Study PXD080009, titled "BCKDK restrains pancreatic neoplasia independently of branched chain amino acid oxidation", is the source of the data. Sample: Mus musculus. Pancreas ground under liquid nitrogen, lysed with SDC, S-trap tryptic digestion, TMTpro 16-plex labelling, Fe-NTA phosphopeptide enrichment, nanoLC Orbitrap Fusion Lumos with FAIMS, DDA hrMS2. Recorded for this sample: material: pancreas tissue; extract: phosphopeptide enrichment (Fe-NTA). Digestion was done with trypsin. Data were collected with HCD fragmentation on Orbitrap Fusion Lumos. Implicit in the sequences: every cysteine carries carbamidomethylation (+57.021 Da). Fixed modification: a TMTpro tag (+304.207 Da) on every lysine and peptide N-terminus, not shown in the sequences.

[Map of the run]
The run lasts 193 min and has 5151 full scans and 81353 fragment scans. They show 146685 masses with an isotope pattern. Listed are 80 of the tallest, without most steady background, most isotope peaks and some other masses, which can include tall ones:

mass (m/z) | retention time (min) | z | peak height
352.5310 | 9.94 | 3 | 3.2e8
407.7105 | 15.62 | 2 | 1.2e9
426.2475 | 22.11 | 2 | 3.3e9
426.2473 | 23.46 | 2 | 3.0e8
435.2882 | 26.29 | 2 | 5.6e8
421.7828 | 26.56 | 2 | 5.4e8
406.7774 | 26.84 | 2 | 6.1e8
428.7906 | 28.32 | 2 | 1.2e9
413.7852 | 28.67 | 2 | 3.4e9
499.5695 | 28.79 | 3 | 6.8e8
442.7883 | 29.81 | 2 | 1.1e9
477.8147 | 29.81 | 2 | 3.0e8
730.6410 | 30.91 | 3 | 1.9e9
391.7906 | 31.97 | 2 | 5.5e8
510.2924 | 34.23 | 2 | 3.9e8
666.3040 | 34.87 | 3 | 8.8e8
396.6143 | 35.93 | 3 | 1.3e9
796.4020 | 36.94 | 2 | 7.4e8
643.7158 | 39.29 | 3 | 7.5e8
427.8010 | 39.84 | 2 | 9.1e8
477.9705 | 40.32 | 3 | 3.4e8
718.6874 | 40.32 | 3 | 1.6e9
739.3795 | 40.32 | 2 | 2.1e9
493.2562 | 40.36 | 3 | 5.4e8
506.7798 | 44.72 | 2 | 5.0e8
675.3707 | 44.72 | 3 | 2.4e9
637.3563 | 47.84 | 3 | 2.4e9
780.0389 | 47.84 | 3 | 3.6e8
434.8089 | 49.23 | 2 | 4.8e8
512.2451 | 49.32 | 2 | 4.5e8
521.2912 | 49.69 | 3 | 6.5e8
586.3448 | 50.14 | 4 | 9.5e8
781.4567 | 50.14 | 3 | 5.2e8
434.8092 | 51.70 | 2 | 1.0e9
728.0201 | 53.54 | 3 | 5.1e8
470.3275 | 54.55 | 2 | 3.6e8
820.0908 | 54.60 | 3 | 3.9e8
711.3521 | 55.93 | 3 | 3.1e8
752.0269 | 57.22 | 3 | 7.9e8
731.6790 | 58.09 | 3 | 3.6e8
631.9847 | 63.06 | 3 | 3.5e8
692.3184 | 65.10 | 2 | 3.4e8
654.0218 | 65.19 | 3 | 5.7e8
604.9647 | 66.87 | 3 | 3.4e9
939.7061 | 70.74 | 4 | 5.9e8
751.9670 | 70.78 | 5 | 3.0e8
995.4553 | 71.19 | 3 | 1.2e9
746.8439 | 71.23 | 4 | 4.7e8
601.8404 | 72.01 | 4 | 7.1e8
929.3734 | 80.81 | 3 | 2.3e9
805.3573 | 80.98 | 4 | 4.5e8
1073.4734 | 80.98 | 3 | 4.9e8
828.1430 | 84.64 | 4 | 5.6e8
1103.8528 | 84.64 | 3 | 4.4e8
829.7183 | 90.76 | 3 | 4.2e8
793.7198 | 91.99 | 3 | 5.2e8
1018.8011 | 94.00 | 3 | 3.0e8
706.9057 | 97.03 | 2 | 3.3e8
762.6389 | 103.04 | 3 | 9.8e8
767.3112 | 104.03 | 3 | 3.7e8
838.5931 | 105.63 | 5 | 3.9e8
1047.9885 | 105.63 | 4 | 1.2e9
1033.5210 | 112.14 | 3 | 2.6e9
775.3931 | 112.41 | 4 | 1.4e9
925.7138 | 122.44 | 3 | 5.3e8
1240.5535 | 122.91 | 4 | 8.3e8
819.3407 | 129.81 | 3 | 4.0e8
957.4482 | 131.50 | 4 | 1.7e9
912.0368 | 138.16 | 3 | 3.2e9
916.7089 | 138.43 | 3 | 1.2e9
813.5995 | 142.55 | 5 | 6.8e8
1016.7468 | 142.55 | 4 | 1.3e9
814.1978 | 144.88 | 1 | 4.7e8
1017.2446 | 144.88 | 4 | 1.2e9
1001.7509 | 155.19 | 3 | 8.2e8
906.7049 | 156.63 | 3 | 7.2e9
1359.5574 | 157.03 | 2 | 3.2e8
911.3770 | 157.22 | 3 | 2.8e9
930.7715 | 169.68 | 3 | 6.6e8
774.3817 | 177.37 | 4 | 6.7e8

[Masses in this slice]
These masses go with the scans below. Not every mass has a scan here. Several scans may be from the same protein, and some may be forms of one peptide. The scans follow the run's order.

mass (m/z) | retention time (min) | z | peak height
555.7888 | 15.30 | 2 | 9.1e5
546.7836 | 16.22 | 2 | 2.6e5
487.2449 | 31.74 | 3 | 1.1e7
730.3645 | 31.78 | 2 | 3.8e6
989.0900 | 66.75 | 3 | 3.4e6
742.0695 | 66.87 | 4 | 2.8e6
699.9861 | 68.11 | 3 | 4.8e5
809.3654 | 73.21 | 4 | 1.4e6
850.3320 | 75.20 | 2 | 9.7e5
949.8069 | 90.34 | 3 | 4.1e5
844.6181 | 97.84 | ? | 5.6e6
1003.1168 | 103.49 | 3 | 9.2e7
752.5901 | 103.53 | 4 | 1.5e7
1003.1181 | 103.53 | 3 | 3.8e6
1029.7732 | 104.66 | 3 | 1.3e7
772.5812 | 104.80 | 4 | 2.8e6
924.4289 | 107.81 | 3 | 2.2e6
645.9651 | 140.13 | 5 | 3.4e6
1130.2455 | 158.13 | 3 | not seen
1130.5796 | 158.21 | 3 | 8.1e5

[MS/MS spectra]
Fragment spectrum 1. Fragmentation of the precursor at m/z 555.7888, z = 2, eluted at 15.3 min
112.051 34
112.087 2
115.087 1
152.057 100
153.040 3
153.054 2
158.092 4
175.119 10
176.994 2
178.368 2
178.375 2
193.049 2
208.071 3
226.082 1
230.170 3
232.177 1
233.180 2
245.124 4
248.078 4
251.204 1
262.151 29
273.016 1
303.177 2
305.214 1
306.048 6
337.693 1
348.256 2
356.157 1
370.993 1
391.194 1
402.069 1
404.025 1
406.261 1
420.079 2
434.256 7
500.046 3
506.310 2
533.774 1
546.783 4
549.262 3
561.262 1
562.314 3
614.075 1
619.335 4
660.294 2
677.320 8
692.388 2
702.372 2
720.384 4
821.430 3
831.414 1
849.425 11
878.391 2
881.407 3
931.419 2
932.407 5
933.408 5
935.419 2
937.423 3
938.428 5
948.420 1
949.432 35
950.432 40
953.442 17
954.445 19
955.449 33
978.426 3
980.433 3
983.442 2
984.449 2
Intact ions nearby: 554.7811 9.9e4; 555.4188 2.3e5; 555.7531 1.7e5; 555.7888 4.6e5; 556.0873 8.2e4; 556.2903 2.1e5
Explained peaks:
- 175.119: y1
- 262.151: y2
- 391.194: y3
- 549.262: y5
- 677.320: y6
- 434.256: b1
- 562.314: b2
- 619.335: b3
- 720.384: b4
- 849.425: b5
- 158.092: y1-NH3
- 245.124: y2-NH3
- 660.294: y6-NH3
- 702.372: b4-H2O
- 831.414: b5-H2O
- 406.261: a1
- 692.388: a4
- 821.430: a5
- 546.783: precursor-H2O++
- 112.087: imm(R-NH3)
- 305.214: whole tag
Interpretation: EQGTESR
Estimated probability: 0.99
Alternative assignments: nothing close
Source protein: Lamina-associated polypeptide 2, isoforms beta/delta/epsilon/gamma (Tmpo, Q61029)

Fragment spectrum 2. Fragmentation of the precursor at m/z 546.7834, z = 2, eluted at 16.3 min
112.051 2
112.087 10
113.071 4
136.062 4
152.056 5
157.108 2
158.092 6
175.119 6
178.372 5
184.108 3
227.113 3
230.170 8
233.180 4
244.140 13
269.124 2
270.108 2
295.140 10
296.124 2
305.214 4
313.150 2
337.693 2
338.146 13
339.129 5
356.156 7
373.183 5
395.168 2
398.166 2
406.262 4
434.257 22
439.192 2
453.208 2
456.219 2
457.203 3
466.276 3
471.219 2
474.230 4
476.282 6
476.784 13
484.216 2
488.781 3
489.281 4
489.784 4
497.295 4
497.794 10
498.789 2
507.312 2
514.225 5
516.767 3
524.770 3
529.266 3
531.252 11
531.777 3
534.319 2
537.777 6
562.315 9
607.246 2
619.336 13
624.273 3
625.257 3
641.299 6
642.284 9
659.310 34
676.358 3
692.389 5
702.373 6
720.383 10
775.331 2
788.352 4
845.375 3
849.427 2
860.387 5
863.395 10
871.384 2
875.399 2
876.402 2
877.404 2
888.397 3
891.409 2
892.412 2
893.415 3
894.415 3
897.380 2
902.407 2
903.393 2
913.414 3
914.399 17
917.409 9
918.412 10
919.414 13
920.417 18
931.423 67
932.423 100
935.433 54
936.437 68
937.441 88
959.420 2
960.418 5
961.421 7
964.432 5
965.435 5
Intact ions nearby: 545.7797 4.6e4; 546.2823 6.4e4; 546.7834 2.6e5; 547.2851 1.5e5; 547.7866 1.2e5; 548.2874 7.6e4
Relative to scan 1, this peptide measures about 18.01 Da lighter. Shared peaks include that scan's b1, b2, b3, b4, b5 and y1. Shifted by that mass: that scan's y2 to 244.140, y3 to 373.183, y5 to 531.252, y6 to 659.310.
Explained peaks:
- 175.119: y1
- 244.140: y2
- 373.183: y3
- 474.230: y4
- 531.252: y5
- 659.310: y6
- 434.257: b1
- 562.315: b2
- 619.336: b3
- 720.383: b4
- 849.427: b5
- 157.108: y1-H2O
- 158.092: y1-NH3
- 227.113: y2-NH3
- 356.156: y3-NH3
- 456.219: y4-H2O
- 457.203: y4-NH3
- 514.225: y5-NH3
- 641.299: y6-H2O
- 642.284: y6-NH3
- 702.373: b4-H2O
- 406.262: a1
- 534.319: a2
- 692.389: a4
- 537.777: precursor-H2O++
- 112.087: imm(R-NH3)
- 305.214: whole tag
Interpretation: EQGTES[Dehydrated]R
Estimated probability: 0.90
Alternative assignments: nothing close
Source protein: Lamina-associated polypeptide 2, isoforms beta/delta/epsilon/gamma (Tmpo, Q61029)

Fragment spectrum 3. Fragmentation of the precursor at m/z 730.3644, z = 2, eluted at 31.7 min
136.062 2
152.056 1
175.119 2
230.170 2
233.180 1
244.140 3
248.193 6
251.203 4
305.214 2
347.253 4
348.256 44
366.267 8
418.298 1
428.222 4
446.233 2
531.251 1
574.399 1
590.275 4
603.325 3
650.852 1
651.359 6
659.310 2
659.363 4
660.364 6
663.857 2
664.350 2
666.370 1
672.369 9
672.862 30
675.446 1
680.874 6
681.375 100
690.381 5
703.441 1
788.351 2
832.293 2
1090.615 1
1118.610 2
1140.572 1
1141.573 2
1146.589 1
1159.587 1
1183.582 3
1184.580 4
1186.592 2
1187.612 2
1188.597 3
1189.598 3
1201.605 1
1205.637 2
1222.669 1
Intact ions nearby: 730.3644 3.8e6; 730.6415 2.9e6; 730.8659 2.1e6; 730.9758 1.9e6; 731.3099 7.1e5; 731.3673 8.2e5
Explained peaks:
- 175.119: y1
- 418.298: b1
- 574.399: b2
- 703.441: b3
- 1118.610: b7
- 244.140: y2-H3PO4
- 531.251: y5-H3PO4
- 659.310: y6-H3PO4
- 788.351: y7-H3PO4
- 675.446: a3
- 1090.615: a7
- 681.375: precursor-H3PO4++
- 305.214: whole tag
Interpretation: LREQGTES[Phospho]R
Estimated probability: 0.99
Alternative assignments: nothing close
Source protein: Lamina-associated polypeptide 2, isoforms beta/delta/epsilon/gamma (Tmpo, Q61029)

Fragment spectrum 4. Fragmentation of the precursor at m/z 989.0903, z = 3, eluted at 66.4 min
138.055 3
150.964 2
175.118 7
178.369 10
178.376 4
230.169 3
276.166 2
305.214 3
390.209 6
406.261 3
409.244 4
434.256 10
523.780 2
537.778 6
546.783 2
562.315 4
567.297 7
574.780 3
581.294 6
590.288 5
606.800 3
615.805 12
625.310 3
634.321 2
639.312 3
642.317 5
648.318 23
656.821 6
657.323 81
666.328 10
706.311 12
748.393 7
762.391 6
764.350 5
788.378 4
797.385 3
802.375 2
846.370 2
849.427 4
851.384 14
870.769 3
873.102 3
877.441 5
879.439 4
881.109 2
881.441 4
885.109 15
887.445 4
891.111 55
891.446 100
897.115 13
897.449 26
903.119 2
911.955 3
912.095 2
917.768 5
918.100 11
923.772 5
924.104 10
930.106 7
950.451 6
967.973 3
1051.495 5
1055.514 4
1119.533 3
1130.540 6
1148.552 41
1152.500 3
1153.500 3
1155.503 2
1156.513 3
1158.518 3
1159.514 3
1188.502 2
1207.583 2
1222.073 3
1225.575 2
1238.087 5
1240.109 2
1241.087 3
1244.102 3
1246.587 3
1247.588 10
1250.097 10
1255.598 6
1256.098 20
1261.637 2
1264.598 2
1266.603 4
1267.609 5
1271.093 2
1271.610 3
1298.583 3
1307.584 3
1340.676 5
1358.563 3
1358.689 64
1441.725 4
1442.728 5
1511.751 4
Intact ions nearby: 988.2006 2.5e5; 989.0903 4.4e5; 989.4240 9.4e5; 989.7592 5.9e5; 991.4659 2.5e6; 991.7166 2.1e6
Relative to scan 1, the neutral mass is about 1854.69 Da heavier. Shared peaks include scan 1's b1, b2, b5 and y1.
Explained peaks:
- 175.118: y1
- 276.166: y2
- 390.209: y3
- 590.288: y5
- 764.350: y7
- 851.384: y8
- 950.451: y9
- 1051.495: y10
- 1148.552: y11
- 574.780: y11++
- 1261.637: y12
- 1358.689: y13
- 434.256: b1
- 562.315: b2
- 849.427: b5
- 1130.540: y11-H2O
- 1340.676: y13-H2O
- 1441.725: y14-H3PO4
- 1155.503: b7-NH3
- 537.778: b7-H3PO4++
- 581.294: b8-H3PO4++
- 406.261: a1
- 409.244: internal-PLPT
- 305.214: whole tag
- 1442.728: y14-H3PO4 isotope
Interpretation: EQGTES[Phospho]RSS[Phospho]T[Phospho]PLPTVSSSAENTR
Estimated probability: 0.55
Alternative assignments: EQGTESRS[Phospho]S[Phospho]T[Phospho]PLPTVSSSAENTR (prob. 0.25); EQGT[Phospho]ESRSS[Phospho]T[Phospho]PLPTVSSSAENTR (prob. 0.10); EQGTES[Phospho]RS[Phospho]ST[Phospho]PLPTVSSSAENTR (prob. 0.05)
Source protein: Lamina-associated polypeptide 2, isoforms beta/delta/epsilon/gamma (Tmpo, Q61029)

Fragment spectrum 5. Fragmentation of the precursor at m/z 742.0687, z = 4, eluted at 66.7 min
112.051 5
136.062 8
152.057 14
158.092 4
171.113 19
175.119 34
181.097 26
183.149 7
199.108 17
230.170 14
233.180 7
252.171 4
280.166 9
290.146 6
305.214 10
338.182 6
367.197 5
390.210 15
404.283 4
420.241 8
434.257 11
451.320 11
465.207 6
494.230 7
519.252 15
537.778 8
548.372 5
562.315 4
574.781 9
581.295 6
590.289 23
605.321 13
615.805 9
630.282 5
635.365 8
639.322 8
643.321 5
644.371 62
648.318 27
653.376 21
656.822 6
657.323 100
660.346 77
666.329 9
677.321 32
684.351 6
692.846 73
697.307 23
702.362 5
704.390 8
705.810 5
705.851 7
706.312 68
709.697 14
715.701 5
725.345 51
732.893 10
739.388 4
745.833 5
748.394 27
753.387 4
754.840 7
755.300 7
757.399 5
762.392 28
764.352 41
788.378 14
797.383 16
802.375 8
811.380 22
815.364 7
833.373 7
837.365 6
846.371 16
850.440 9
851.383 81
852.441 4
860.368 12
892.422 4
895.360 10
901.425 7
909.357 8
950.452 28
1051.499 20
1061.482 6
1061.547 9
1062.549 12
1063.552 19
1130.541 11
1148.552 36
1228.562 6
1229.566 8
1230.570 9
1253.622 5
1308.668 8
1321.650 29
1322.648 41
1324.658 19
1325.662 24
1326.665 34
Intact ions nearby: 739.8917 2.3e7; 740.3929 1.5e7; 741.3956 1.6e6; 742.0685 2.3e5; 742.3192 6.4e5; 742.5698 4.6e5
Against scan 1, this peptide measures about 1854.68 Da heavier. The peaks in common include scan 1's b1, b2 and y1.
Explained peaks:
- 175.119: y1
- 390.210: y3
- 519.252: y4
- 590.289: y5
- 677.321: y6
- 764.352: y7
- 851.383: y8
- 950.452: y9
- 1051.499: y10
- 1148.552: y11
- 574.781: y11++
- 434.257: b1
- 562.315: b2
- 630.282: b8++
- 909.357: b12++
- 158.092: y1-NH3
- 833.373: y8-H2O
- 1130.541: y11-H2O
- 537.778: b7-H3PO4++
- 581.295: b8-H3PO4++
- 755.300: b10-H3PO4++
- 860.368: b12-H3PO4++
- 305.214: whole tag
Interpretation: EQGT[Phospho]ESRSS[Phospho]T[Phospho]PLPTVSSSAENTR
Estimated probability: 0.65
Alternative assignments: EQGTES[Phospho]RSS[Phospho]T[Phospho]PLPTVSSSAENTR (prob. 0.20)
Source protein: Lamina-associated polypeptide 2, isoforms beta/delta/epsilon/gamma (Tmpo, Q61029)

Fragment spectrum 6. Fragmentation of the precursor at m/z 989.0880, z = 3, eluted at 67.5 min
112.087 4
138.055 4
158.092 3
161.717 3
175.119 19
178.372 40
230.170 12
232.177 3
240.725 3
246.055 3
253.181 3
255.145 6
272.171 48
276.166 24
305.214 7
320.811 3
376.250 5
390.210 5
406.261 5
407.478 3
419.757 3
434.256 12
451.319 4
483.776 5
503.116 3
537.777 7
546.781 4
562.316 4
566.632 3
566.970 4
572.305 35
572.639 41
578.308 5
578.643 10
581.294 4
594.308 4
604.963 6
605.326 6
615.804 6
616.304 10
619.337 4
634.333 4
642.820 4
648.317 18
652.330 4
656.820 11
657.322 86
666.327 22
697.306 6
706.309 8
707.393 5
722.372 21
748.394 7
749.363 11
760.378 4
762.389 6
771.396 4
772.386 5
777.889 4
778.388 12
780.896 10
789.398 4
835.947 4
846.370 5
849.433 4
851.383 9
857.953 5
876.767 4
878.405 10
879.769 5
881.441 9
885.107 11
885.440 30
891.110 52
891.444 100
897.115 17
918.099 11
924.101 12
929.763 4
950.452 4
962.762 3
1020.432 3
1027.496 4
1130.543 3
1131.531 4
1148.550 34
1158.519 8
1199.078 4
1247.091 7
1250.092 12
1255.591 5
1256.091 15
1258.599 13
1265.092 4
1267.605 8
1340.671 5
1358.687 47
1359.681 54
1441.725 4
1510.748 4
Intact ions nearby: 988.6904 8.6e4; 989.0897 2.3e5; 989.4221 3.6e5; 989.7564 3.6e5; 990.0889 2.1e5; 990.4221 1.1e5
Explained peaks:
- 175.119: y1
- 276.166: y2
- 390.210: y3
- 851.383: y8
- 950.452: y9
- 1148.550: y11
- 1358.687: y13
- 434.256: b1
- 562.316: b2
- 619.337: b3
- 849.433: b5
- 158.092: y1-NH3
- 1130.543: y11-H2O
- 1131.531: y11-NH3
- 1340.671: y13-H2O
- 1441.725: y14-H3PO4
- 537.777: b7-H3PO4++
- 581.294: b8-H3PO4++
- 406.261: a1
- 112.087: imm(R-NH3)
- 305.214: whole tag
- 1359.681: y13 isotope
Interpretation: EQGTES[Phospho]RSS[Phospho]T[Phospho]PLPTVSSSAENTR
Estimated probability: 0.40
Alternative assignments: EQGT[Phospho]ESRSS[Phospho]T[Phospho]PLPTVSSSAENTR (prob. 0.30); EQGTESRS[Phospho]S[Phospho]T[Phospho]PLPTVSSSAENTR (prob. 0.15); EQGTES[Phospho]RS[Phospho]ST[Phospho]PLPTVSSSAENTR (prob. 0.05)
Source protein: Lamina-associated polypeptide 2, isoforms beta/delta/epsilon/gamma (Tmpo, Q61029)

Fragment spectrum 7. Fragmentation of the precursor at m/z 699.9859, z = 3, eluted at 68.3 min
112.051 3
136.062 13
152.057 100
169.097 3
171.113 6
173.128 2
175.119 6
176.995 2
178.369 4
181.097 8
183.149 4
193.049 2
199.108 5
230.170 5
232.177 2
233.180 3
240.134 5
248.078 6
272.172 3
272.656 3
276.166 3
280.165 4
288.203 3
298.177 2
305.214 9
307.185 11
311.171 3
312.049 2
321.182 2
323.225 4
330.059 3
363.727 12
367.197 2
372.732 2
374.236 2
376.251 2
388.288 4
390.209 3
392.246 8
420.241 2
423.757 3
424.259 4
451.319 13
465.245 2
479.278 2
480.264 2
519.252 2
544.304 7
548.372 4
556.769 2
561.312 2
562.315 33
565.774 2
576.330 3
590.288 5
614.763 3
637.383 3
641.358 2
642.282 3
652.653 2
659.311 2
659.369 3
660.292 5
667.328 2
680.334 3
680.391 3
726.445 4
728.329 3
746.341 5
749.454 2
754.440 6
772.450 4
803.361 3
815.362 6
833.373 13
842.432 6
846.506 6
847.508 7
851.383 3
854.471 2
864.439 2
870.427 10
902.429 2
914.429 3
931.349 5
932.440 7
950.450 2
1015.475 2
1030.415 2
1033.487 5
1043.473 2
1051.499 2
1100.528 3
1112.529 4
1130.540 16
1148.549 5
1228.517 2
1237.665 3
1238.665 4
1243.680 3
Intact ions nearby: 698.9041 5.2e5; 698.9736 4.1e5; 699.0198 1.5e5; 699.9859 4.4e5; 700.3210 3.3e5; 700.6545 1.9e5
Explained peaks:
- 175.119: y1
- 276.166: y2
- 390.209: y3
- 519.252: y4
- 590.288: y5
- 931.349: y8
- 1030.415: y9
- 1228.517: y11
- 614.763: y11++
- 392.246: b1
- 479.278: b2
- 660.292: b3
- 870.427: b5
- 659.311: y6-H3PO4
- 746.341: y7-H3PO4
- 833.373: y8-H3PO4
- 932.440: y9-H3PO4
- 1033.487: y10-H3PO4
- 1130.540: y11-H3PO4
- 565.774: y11-H3PO4++
- 562.315: b3-H3PO4
- 642.282: b3-H2O
- 659.369: b4-H3PO4
- 772.450: b5-H3PO4
- 1243.680: b10-H3PO4
- 842.432: a5
- 667.328: precursor-H3PO4+++
- 280.165: internal-PTV-H2O
- 298.177: internal-PTV
- 305.214: whole tag
Interpretation: SST[Phospho]PLPTVSSS[Phospho]AENTR
Estimated probability: 0.90
Alternative assignments: SST[Phospho]PLPTVSS[Phospho]SAENTR (prob. 0.05)
Source protein: Lamina-associated polypeptide 2, isoforms beta/delta/epsilon/gamma (Tmpo, Q61029)

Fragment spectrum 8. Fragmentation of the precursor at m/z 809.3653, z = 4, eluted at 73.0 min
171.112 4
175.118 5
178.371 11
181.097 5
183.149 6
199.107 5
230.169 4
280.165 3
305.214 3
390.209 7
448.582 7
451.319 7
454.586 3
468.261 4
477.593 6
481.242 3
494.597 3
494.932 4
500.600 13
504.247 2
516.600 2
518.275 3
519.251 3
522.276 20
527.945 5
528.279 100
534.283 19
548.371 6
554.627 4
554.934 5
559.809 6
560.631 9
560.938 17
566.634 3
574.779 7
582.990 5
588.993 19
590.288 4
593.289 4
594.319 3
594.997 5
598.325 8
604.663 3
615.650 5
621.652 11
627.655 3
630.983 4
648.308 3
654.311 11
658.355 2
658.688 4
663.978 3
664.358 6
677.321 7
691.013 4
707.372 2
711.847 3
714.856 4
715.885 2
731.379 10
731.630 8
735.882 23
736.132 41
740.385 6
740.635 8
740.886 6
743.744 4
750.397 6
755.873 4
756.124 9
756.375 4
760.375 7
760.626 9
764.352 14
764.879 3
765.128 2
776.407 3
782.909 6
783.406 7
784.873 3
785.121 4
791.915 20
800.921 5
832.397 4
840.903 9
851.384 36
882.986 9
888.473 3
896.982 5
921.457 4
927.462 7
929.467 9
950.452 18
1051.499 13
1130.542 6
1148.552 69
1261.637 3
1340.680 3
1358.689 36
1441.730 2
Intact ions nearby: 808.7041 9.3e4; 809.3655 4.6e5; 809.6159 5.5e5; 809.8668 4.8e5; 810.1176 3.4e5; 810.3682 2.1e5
Explained peaks:
- 175.118: y1
- 390.209: y3
- 519.251: y4
- 590.288: y5
- 677.321: y6
- 764.352: y7
- 851.384: y8
- 950.452: y9
- 1051.499: y10
- 1148.552: y11
- 574.779: y11++
- 1261.637: y12
- 1358.689: y13
- 559.809: b7++
- 481.242: b9+++
- 764.879: b10++
- 1130.542: y11-H2O
- 1340.680: y13-H2O
- 594.319: b8-H3PO4++
- 715.885: b10-H3PO4++
- 755.873: b10-H2O++
- 784.873: precursor-H3PO4++++
- 305.214: whole tag
- 756.375: b10-H2O++ isotope
- 785.121: precursor-H3PO4++++ isotope
Interpretation: LREQGTES[Phospho]RSS[Phospho]T[Phospho]PLPTVSSSAENTR
Estimated probability: 0.35
Alternative assignments: LREQGTESRS[Phospho]S[Phospho]T[Phospho]PLPTVSSSAENTR (prob. 0.20); LREQGTES[Phospho]RS[Phospho]ST[Phospho]PLPTVSSSAENTR (prob. 0.20); LREQGTES[Phospho]RS[Phospho]S[Phospho]TPLPTVSSSAENTR (prob. 0.05)
Source protein: Lamina-associated polypeptide 2, isoforms beta/delta/epsilon/gamma (Tmpo, Q61029)

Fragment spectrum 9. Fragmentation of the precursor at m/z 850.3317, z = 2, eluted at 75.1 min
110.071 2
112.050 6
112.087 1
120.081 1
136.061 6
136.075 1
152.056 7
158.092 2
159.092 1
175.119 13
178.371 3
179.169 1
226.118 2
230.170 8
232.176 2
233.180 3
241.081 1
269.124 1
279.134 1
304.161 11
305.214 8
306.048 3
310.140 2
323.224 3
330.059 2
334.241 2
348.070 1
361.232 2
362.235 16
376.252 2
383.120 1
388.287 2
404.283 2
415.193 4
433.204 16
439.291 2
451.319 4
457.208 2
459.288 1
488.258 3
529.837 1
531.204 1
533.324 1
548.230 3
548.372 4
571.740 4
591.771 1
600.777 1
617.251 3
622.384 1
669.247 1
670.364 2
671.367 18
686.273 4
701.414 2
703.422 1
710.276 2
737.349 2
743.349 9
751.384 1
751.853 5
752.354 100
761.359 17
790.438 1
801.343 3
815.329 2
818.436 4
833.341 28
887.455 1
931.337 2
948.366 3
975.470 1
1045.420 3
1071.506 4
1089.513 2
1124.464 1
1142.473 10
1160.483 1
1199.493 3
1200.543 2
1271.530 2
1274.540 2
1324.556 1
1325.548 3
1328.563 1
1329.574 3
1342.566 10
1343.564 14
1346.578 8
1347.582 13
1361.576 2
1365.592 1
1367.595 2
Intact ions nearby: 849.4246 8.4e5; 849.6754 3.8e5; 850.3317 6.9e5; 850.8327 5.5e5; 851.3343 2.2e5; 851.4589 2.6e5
Explained peaks:
- 175.119: y1
- 304.161: y2
- 433.204: y3
- 548.230: y4
- 362.235: b1
- 459.288: b2
- 671.367: b4
- 818.436: b5
- 158.092: y1-NH3
- 415.193: y3-H2O
- 531.204: y4-NH3
- 617.251: y5-H3PO4
- 887.455: b6-H3PO4
- 334.241: a1
- 790.438: a5
- 801.343: precursor-H3PO4++
- 310.140: internal-PPD
- 457.208: internal-PPDF
- 112.087: imm(R-NH3)
- 120.081: imm(F)
- 305.214: whole tag
Interpretation: GPPDFS[Phospho]S[Phospho]DEER
Estimated probability: 0.99
Alternative assignments: nothing close
Source protein: Lamina-associated polypeptide 2, isoforms beta/delta/epsilon/gamma (Tmpo, Q61029)

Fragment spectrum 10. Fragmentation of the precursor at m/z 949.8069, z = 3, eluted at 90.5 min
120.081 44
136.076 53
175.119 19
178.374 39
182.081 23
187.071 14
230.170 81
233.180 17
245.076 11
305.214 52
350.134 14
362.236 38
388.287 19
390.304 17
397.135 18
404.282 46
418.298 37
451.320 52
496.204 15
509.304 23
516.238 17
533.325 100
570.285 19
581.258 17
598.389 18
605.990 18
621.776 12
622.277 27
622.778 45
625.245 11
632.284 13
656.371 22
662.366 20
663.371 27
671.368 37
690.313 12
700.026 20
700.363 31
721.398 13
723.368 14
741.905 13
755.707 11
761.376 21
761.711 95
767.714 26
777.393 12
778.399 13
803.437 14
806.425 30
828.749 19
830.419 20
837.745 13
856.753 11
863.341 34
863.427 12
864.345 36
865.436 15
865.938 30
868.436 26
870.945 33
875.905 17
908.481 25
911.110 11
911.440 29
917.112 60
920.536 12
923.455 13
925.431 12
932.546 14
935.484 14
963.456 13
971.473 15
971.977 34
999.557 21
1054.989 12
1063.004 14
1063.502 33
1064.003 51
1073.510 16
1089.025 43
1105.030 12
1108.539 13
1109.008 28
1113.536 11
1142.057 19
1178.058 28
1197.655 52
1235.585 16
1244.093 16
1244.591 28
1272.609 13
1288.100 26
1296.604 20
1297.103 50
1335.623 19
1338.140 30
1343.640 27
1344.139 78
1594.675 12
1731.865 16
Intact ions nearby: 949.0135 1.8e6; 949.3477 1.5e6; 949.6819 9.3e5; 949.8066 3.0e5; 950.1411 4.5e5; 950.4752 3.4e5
Compared with scan 9, the neutral mass is about 1147.75 Da heavier. The peaks in common include that scan's b1, b4 and y1.
Explained peaks:
- 175.119: y1
- 803.437: y9
- 999.557: y11
- 1197.655: y13
- 741.905: y15++
- 806.425: y16++
- 870.945: y17++
- 971.977: y19++
- 1089.025: y21++
- 362.236: b1
- 671.368: b4
- 963.456: y19-NH3++
- 120.081: imm(F)
- 305.214: whole tag
Interpretation: GPPDFSSDEEREPTPVLGSGASVGR
Estimated probability: 0.90
Alternative assignments: nothing close
Source protein: Lamina-associated polypeptide 2, isoforms beta/delta/epsilon/gamma (Tmpo, Q61029)

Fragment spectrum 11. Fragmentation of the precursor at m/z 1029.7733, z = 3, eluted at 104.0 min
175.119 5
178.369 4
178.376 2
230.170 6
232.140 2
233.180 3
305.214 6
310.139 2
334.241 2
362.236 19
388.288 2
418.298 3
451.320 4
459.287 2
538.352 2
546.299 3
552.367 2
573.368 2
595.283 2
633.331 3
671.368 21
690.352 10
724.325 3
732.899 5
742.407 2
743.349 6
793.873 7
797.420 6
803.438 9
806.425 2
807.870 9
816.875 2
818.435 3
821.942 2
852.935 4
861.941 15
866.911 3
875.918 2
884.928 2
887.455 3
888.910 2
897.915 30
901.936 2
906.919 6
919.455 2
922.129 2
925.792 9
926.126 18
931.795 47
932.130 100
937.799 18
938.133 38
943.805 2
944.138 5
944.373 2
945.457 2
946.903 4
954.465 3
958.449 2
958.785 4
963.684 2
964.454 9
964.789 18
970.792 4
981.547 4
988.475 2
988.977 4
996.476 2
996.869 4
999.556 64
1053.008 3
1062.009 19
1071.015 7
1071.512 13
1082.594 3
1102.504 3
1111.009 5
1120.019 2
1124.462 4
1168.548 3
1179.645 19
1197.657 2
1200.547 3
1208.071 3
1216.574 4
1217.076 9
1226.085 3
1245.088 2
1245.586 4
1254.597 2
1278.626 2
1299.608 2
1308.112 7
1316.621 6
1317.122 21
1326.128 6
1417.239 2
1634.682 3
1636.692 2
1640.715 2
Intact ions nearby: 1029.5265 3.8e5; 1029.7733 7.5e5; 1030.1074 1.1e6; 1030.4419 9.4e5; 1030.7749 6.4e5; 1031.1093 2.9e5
Explained peaks: none made
Interpretation: no peptide assigned

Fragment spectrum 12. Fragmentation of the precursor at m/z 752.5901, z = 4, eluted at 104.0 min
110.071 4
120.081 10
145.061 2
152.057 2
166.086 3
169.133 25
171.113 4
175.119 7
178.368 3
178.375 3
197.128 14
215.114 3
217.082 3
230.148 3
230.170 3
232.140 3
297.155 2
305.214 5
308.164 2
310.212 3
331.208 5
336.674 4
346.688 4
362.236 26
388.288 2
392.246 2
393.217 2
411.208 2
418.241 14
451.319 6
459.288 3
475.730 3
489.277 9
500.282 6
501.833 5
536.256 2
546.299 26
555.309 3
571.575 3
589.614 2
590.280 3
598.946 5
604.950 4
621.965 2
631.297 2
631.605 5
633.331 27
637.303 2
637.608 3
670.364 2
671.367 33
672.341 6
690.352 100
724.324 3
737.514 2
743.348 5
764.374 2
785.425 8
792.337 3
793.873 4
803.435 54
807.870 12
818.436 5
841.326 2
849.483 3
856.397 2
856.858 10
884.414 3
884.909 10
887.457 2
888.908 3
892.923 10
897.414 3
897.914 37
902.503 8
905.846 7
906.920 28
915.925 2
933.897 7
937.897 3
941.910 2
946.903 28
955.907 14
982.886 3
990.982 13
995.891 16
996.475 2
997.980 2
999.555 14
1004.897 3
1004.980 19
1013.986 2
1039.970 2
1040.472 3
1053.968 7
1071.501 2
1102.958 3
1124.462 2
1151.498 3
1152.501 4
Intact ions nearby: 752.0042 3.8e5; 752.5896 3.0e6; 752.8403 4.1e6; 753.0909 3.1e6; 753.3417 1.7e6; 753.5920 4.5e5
Compared with scan 10, the neutral mass is about 159.93 Da heavier. The peaks in common include scan 10's b1, b4, y1, y9 and y11.
Explained peaks:
- 175.119: y1
- 232.140: y2
- 331.208: y3
- 418.241: y4
- 489.277: y5
- 546.299: y6
- 633.331: y7
- 690.352: y8
- 803.435: y9
- 902.503: y10
- 999.555: y11
- 500.282: y11++
- 362.236: b1
- 459.288: b2
- 671.367: b4
- 818.436: b5
- 841.326: b11++
- 905.846: b12++
- 1004.897: b14++
- 1102.958: b16++
- 215.114: y2-NH3
- 308.164: y7-H2O++
- 672.341: y8-H2O
- 336.674: y8-H2O++
- 785.425: y9-H2O
- 393.217: y9-H2O++
- 887.457: b6-H3PO4
- 792.337: b11-H3PO4++
- 856.858: b12-H3PO4++
- 955.907: b14-H3PO4++
- 995.891: b14-H2O++
- 1053.968: b16-H3PO4++
- 145.061: internal-GS
- 169.133: internal-PV-CO
- 171.113: internal-LG
- 197.128: internal-PV
- 310.212: internal-PVL
- 120.081: imm(F)
- 305.214: whole tag
Interpretation: GPPDFS[Phospho]S[Phospho]DEEREPTPVLGSGASVGR
Estimated probability: 0.98
Alternative assignments: nothing close
Source protein: Lamina-associated polypeptide 2, isoforms beta/delta/epsilon/gamma (Tmpo, Q61029)

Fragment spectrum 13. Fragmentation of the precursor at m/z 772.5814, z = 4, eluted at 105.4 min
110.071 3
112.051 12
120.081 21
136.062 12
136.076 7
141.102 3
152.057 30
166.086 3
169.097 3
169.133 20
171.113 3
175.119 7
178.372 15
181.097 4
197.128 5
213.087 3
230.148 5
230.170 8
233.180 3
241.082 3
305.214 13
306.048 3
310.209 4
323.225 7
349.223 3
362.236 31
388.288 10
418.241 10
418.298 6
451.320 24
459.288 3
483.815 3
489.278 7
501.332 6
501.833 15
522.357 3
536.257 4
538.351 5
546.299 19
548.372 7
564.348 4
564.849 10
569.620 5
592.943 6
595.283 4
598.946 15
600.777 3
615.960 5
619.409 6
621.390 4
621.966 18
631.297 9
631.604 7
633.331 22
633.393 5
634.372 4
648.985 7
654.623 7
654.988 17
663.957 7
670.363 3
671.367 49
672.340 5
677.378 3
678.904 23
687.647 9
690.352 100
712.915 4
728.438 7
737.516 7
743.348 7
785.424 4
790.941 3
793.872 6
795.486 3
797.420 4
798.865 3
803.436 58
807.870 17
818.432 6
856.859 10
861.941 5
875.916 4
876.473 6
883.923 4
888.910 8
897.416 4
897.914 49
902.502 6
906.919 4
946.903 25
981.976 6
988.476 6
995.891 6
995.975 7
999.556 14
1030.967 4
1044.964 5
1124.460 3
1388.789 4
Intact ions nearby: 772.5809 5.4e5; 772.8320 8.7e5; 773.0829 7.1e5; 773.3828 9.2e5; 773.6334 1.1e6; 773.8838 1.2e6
Compared with scan 12, the neutral mass is about 79.97 Da heavier. The peaks in common include that scan's y4, y5, y6, y7, y8, y9, y10 and y11.
Explained peaks:
- 175.119: y1
- 418.241: y4
- 489.278: y5
- 546.299: y6
- 633.331: y7
- 690.352: y8
- 803.436: y9
- 902.502: y10
- 999.556: y11
- 362.236: b1
- 459.288: b2
- 671.367: b4
- 818.432: b5
- 672.340: y8-H2O
- 785.424: y9-H2O
- 797.420: y16-H3PO4++
- 861.941: y17-H3PO4++
- 856.859: b12-H3PO4++
- 995.891: b14-H3PO4++
- 120.081: imm(F)
- 305.214: whole tag
Interpretation: GPPDFS[Phospho]S[Phospho]DEEREPT[Phospho]PVLGSGASVGR
Estimated probability: 0.98
Alternative assignments: nothing close
Source protein: Lamina-associated polypeptide 2, isoforms beta/delta/epsilon/gamma (Tmpo, Q61029)

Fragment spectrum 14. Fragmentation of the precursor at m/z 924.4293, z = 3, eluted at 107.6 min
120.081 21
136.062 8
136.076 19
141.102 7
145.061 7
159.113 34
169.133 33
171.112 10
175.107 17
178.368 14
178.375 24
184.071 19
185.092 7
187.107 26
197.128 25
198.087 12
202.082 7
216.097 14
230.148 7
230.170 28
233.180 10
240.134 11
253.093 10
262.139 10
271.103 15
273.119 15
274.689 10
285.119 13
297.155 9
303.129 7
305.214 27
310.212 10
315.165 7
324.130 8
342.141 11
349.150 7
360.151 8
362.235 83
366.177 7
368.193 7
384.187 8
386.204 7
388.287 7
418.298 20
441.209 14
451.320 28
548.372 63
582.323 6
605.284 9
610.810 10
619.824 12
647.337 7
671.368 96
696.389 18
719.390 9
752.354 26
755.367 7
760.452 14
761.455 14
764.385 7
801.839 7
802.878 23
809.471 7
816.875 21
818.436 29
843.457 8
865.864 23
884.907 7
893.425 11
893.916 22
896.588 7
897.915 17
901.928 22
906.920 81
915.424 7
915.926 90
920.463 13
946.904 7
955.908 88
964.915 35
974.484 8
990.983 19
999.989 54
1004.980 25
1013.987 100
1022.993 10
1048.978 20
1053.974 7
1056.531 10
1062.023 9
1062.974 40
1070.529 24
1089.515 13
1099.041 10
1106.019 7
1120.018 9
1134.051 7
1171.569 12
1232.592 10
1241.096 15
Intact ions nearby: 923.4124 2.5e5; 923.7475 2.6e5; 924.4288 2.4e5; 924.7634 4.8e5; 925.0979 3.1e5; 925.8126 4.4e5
Relative to scan 12, this peptide measures about 236.07 Da lighter. Recurring here: scan 12's b1, b4 and b5.
Explained peaks:
- 175.107: y2
- 262.139: y3
- 647.337: y8
- 843.457: y10
- 362.235: b1
- 671.368: b4
- 818.436: b5
- 865.864: b12++
- 964.915: b14++
- 1062.974: b16++
- 315.165: y4-H2O
- 974.484: b7-H3PO4
- 1089.515: b8-H3PO4
- 752.354: b11-H3PO4++
- 816.875: b12-H3PO4++
- 915.926: b14-H3PO4++
- 955.908: b14-H2O++
- 1013.987: b16-H3PO4++
- 1053.974: b16-H2O++
- 1070.529: b17-H3PO4++
- 1099.041: b18-H3PO4++
- 145.061: internal-GS
- 159.113: internal-SV-CO
- 169.133: internal-PV-CO
- 171.112: internal-LG
- 184.071: internal-GSG-H2O
- 187.107: internal-SV
- 197.128: internal-PV
- 198.087: internal-SGA-H2O
- 202.082: internal-GSG
- 216.097: internal-SGA
- 273.119: internal-GSGA
- 303.129: internal-SGAS
- 310.212: internal-PVL
- 120.081: imm(F)
- 305.214: whole tag
Interpretation: GPPDFS[Phospho]SDEEREPTPVLGSGASVG
Estimated probability: 0.70
Alternative assignments: GPPDFSS[Phospho]DEEREPTPVLGSGASVG (prob. 0.30)
Source protein: Lamina-associated polypeptide 2, isoforms beta/delta/epsilon/gamma (Tmpo, Q61029)

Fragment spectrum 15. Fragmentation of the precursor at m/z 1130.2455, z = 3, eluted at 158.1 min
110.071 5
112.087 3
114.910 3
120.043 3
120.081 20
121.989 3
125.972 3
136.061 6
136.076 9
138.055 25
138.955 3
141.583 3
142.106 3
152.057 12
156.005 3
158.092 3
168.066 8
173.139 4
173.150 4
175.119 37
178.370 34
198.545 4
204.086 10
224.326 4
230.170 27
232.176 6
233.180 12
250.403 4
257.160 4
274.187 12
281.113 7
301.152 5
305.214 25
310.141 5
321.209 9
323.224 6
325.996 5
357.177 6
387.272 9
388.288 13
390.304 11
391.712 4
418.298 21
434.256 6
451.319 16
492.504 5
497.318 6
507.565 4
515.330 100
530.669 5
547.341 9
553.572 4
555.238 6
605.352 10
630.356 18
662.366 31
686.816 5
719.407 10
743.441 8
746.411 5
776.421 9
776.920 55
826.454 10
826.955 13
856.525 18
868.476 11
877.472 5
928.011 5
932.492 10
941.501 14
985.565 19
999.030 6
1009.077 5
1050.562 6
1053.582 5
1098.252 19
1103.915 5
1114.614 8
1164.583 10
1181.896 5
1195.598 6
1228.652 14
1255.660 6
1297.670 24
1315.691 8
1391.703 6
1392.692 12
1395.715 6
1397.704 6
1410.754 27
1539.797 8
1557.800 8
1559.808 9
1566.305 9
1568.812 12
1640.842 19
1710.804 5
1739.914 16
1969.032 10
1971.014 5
Explained peaks:
- 175.119: y1
- 274.187: y2
- 387.272: y3
- 515.330: y4
- 630.356: y5
- 743.441: y6
- 856.525: y7
- 418.298: b1
- 547.341: b2
- 662.366: b3
- 605.352: b5++
- 719.407: b7++
- 776.920: b8++
- 826.454: b9++
- 158.092: y1-NH3
- 257.160: y2-NH3
- 497.318: y4-H2O
- 1297.670: y11-NH3
- 1410.754: y12-NH3
- 1539.797: y13-NH3
- 932.492: b11-H3PO4++
- 390.304: a1
- 357.177: internal-LDQ
- 112.087: imm(R-NH3)
- 305.214: whole tag
- 826.955: b9++ isotope
Interpretation: LEDKDDLDVT[Phospho]ELSNEQLLDQLVR
Estimated probability: 0.75
Alternative assignments: LEDKDDLDVTELS[Phospho]NEQLLDQLVR (prob. 0.20)
Source protein: a variant or close relative of Lamina-associated polypeptide 2, isoforms beta/delta/epsilon/gamma (Tmpo, Q61029)

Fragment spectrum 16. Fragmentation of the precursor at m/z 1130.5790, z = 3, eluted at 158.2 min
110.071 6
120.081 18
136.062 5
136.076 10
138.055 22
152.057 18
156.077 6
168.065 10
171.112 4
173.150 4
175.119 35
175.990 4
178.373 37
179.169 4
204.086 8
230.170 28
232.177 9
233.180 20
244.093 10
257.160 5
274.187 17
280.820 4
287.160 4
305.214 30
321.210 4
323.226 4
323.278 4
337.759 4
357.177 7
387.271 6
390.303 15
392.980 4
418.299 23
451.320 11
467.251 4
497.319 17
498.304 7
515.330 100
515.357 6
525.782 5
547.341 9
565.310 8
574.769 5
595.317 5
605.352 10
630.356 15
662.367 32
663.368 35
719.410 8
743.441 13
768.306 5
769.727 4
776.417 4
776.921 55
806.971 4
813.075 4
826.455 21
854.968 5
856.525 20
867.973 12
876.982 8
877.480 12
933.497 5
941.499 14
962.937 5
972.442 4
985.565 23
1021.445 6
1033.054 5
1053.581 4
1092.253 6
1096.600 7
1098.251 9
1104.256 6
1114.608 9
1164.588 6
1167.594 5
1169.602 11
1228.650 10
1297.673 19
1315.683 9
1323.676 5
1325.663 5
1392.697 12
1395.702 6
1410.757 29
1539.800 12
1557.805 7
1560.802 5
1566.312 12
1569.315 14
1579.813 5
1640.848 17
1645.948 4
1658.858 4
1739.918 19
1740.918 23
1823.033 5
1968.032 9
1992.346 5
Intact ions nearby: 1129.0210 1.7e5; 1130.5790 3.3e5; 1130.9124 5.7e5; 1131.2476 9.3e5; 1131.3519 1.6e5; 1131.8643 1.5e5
Explained peaks:
- 175.119: y1
- 274.187: y2
- 387.271: y3
- 515.330: y4
- 630.356: y5
- 743.441: y6
- 856.525: y7
- 985.565: y8
- 1114.608: y9
- 1228.650: y10
- 418.299: b1
- 547.341: b2
- 662.367: b3
- 605.352: b5++
- 719.410: b7++
- 776.921: b8++
- 826.455: b9++
- 876.982: b10++
- 941.499: b11++
- 257.160: y2-NH3
- 497.319: y4-H2O
- 498.304: y4-NH3
- 1096.600: y9-H2O
- 1297.673: y11-H3PO4
- 1410.757: y12-H3PO4
- 1539.800: y13-H3PO4
- 1640.848: y14-H3PO4
- 1739.918: y15-H3PO4
- 1968.032: y17-H3PO4
- 867.973: b10-H2O++
- 390.303: a1
- 244.093: internal-NE
- 357.177: internal-LDQ
- 305.214: whole tag
- 877.480: b10++ isotope
- 1740.918: y15-H3PO4 isotope
Interpretation: LEDKDDLDVTELS[Phospho]NEELLDQLVR
Estimated probability: 0.99
Alternative assignments: nothing close
Source protein: Lamina-associated polypeptide 2, isoforms beta/delta/epsilon/gamma (Tmpo, Q61029)

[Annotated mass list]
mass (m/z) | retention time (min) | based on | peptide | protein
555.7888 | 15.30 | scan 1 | EQGTESR | Tmpo
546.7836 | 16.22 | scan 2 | EQGTES[Dehydrated]R | Tmpo
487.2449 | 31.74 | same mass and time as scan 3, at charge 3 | LREQGTES[Phospho]R | Tmpo
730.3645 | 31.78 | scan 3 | LREQGTES[Phospho]R | Tmpo
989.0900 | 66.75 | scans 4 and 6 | EQGTES[Phospho]RSS[Phospho]T[Phospho]PLPTVSSSAENTR (site uncertain) | Tmpo
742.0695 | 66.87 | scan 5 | EQGT[Phospho]ESRSS[Phospho]T[Phospho]PLPTVSSSAENTR (site uncertain) | Tmpo
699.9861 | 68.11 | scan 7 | SST[Phospho]PLPTVSSS[Phospho]AENTR (site uncertain) | Tmpo
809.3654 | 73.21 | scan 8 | LREQGTES[Phospho]RSS[Phospho]T[Phospho]PLPTVSSSAENTR (site uncertain) | Tmpo
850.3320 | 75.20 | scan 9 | GPPDFS[Phospho]S[Phospho]DEER | Tmpo
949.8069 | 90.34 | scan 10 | GPPDFSSDEEREPTPVLGSGASVGR | Tmpo
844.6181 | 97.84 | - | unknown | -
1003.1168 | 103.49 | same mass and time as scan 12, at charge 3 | GPPDFS[Phospho]S[Phospho]DEEREPTPVLGSGASVGR | Tmpo
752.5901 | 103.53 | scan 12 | GPPDFS[Phospho]S[Phospho]DEEREPTPVLGSGASVGR | Tmpo
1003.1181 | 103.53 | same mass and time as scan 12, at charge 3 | GPPDFS[Phospho]S[Phospho]DEEREPTPVLGSGASVGR | Tmpo
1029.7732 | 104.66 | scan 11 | unknown | -
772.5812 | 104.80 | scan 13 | GPPDFS[Phospho]S[Phospho]DEEREPT[Phospho]PVLGSGASVGR | Tmpo
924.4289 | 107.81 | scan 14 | GPPDFS[Phospho]SDEEREPTPVLGSGASVG (site uncertain) | Tmpo
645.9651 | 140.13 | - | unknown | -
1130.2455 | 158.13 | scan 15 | LEDKDDLDVT[Phospho]ELSNEQLLDQLVR (site uncertain) | a variant or close relative of Tmpo
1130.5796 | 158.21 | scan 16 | LEDKDDLDVTELS[Phospho]NEELLDQLVR | Tmpo

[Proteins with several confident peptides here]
- Scans 1, 2, 3, 4, 5, 6, 7, 8, 9, 10, 12, 13, 14, 15 and 16: 10 peptides of Lamina-associated polypeptide 2, isoforms beta/delta/epsilon/gamma (Tmpo, Q61029) or of its close relatives.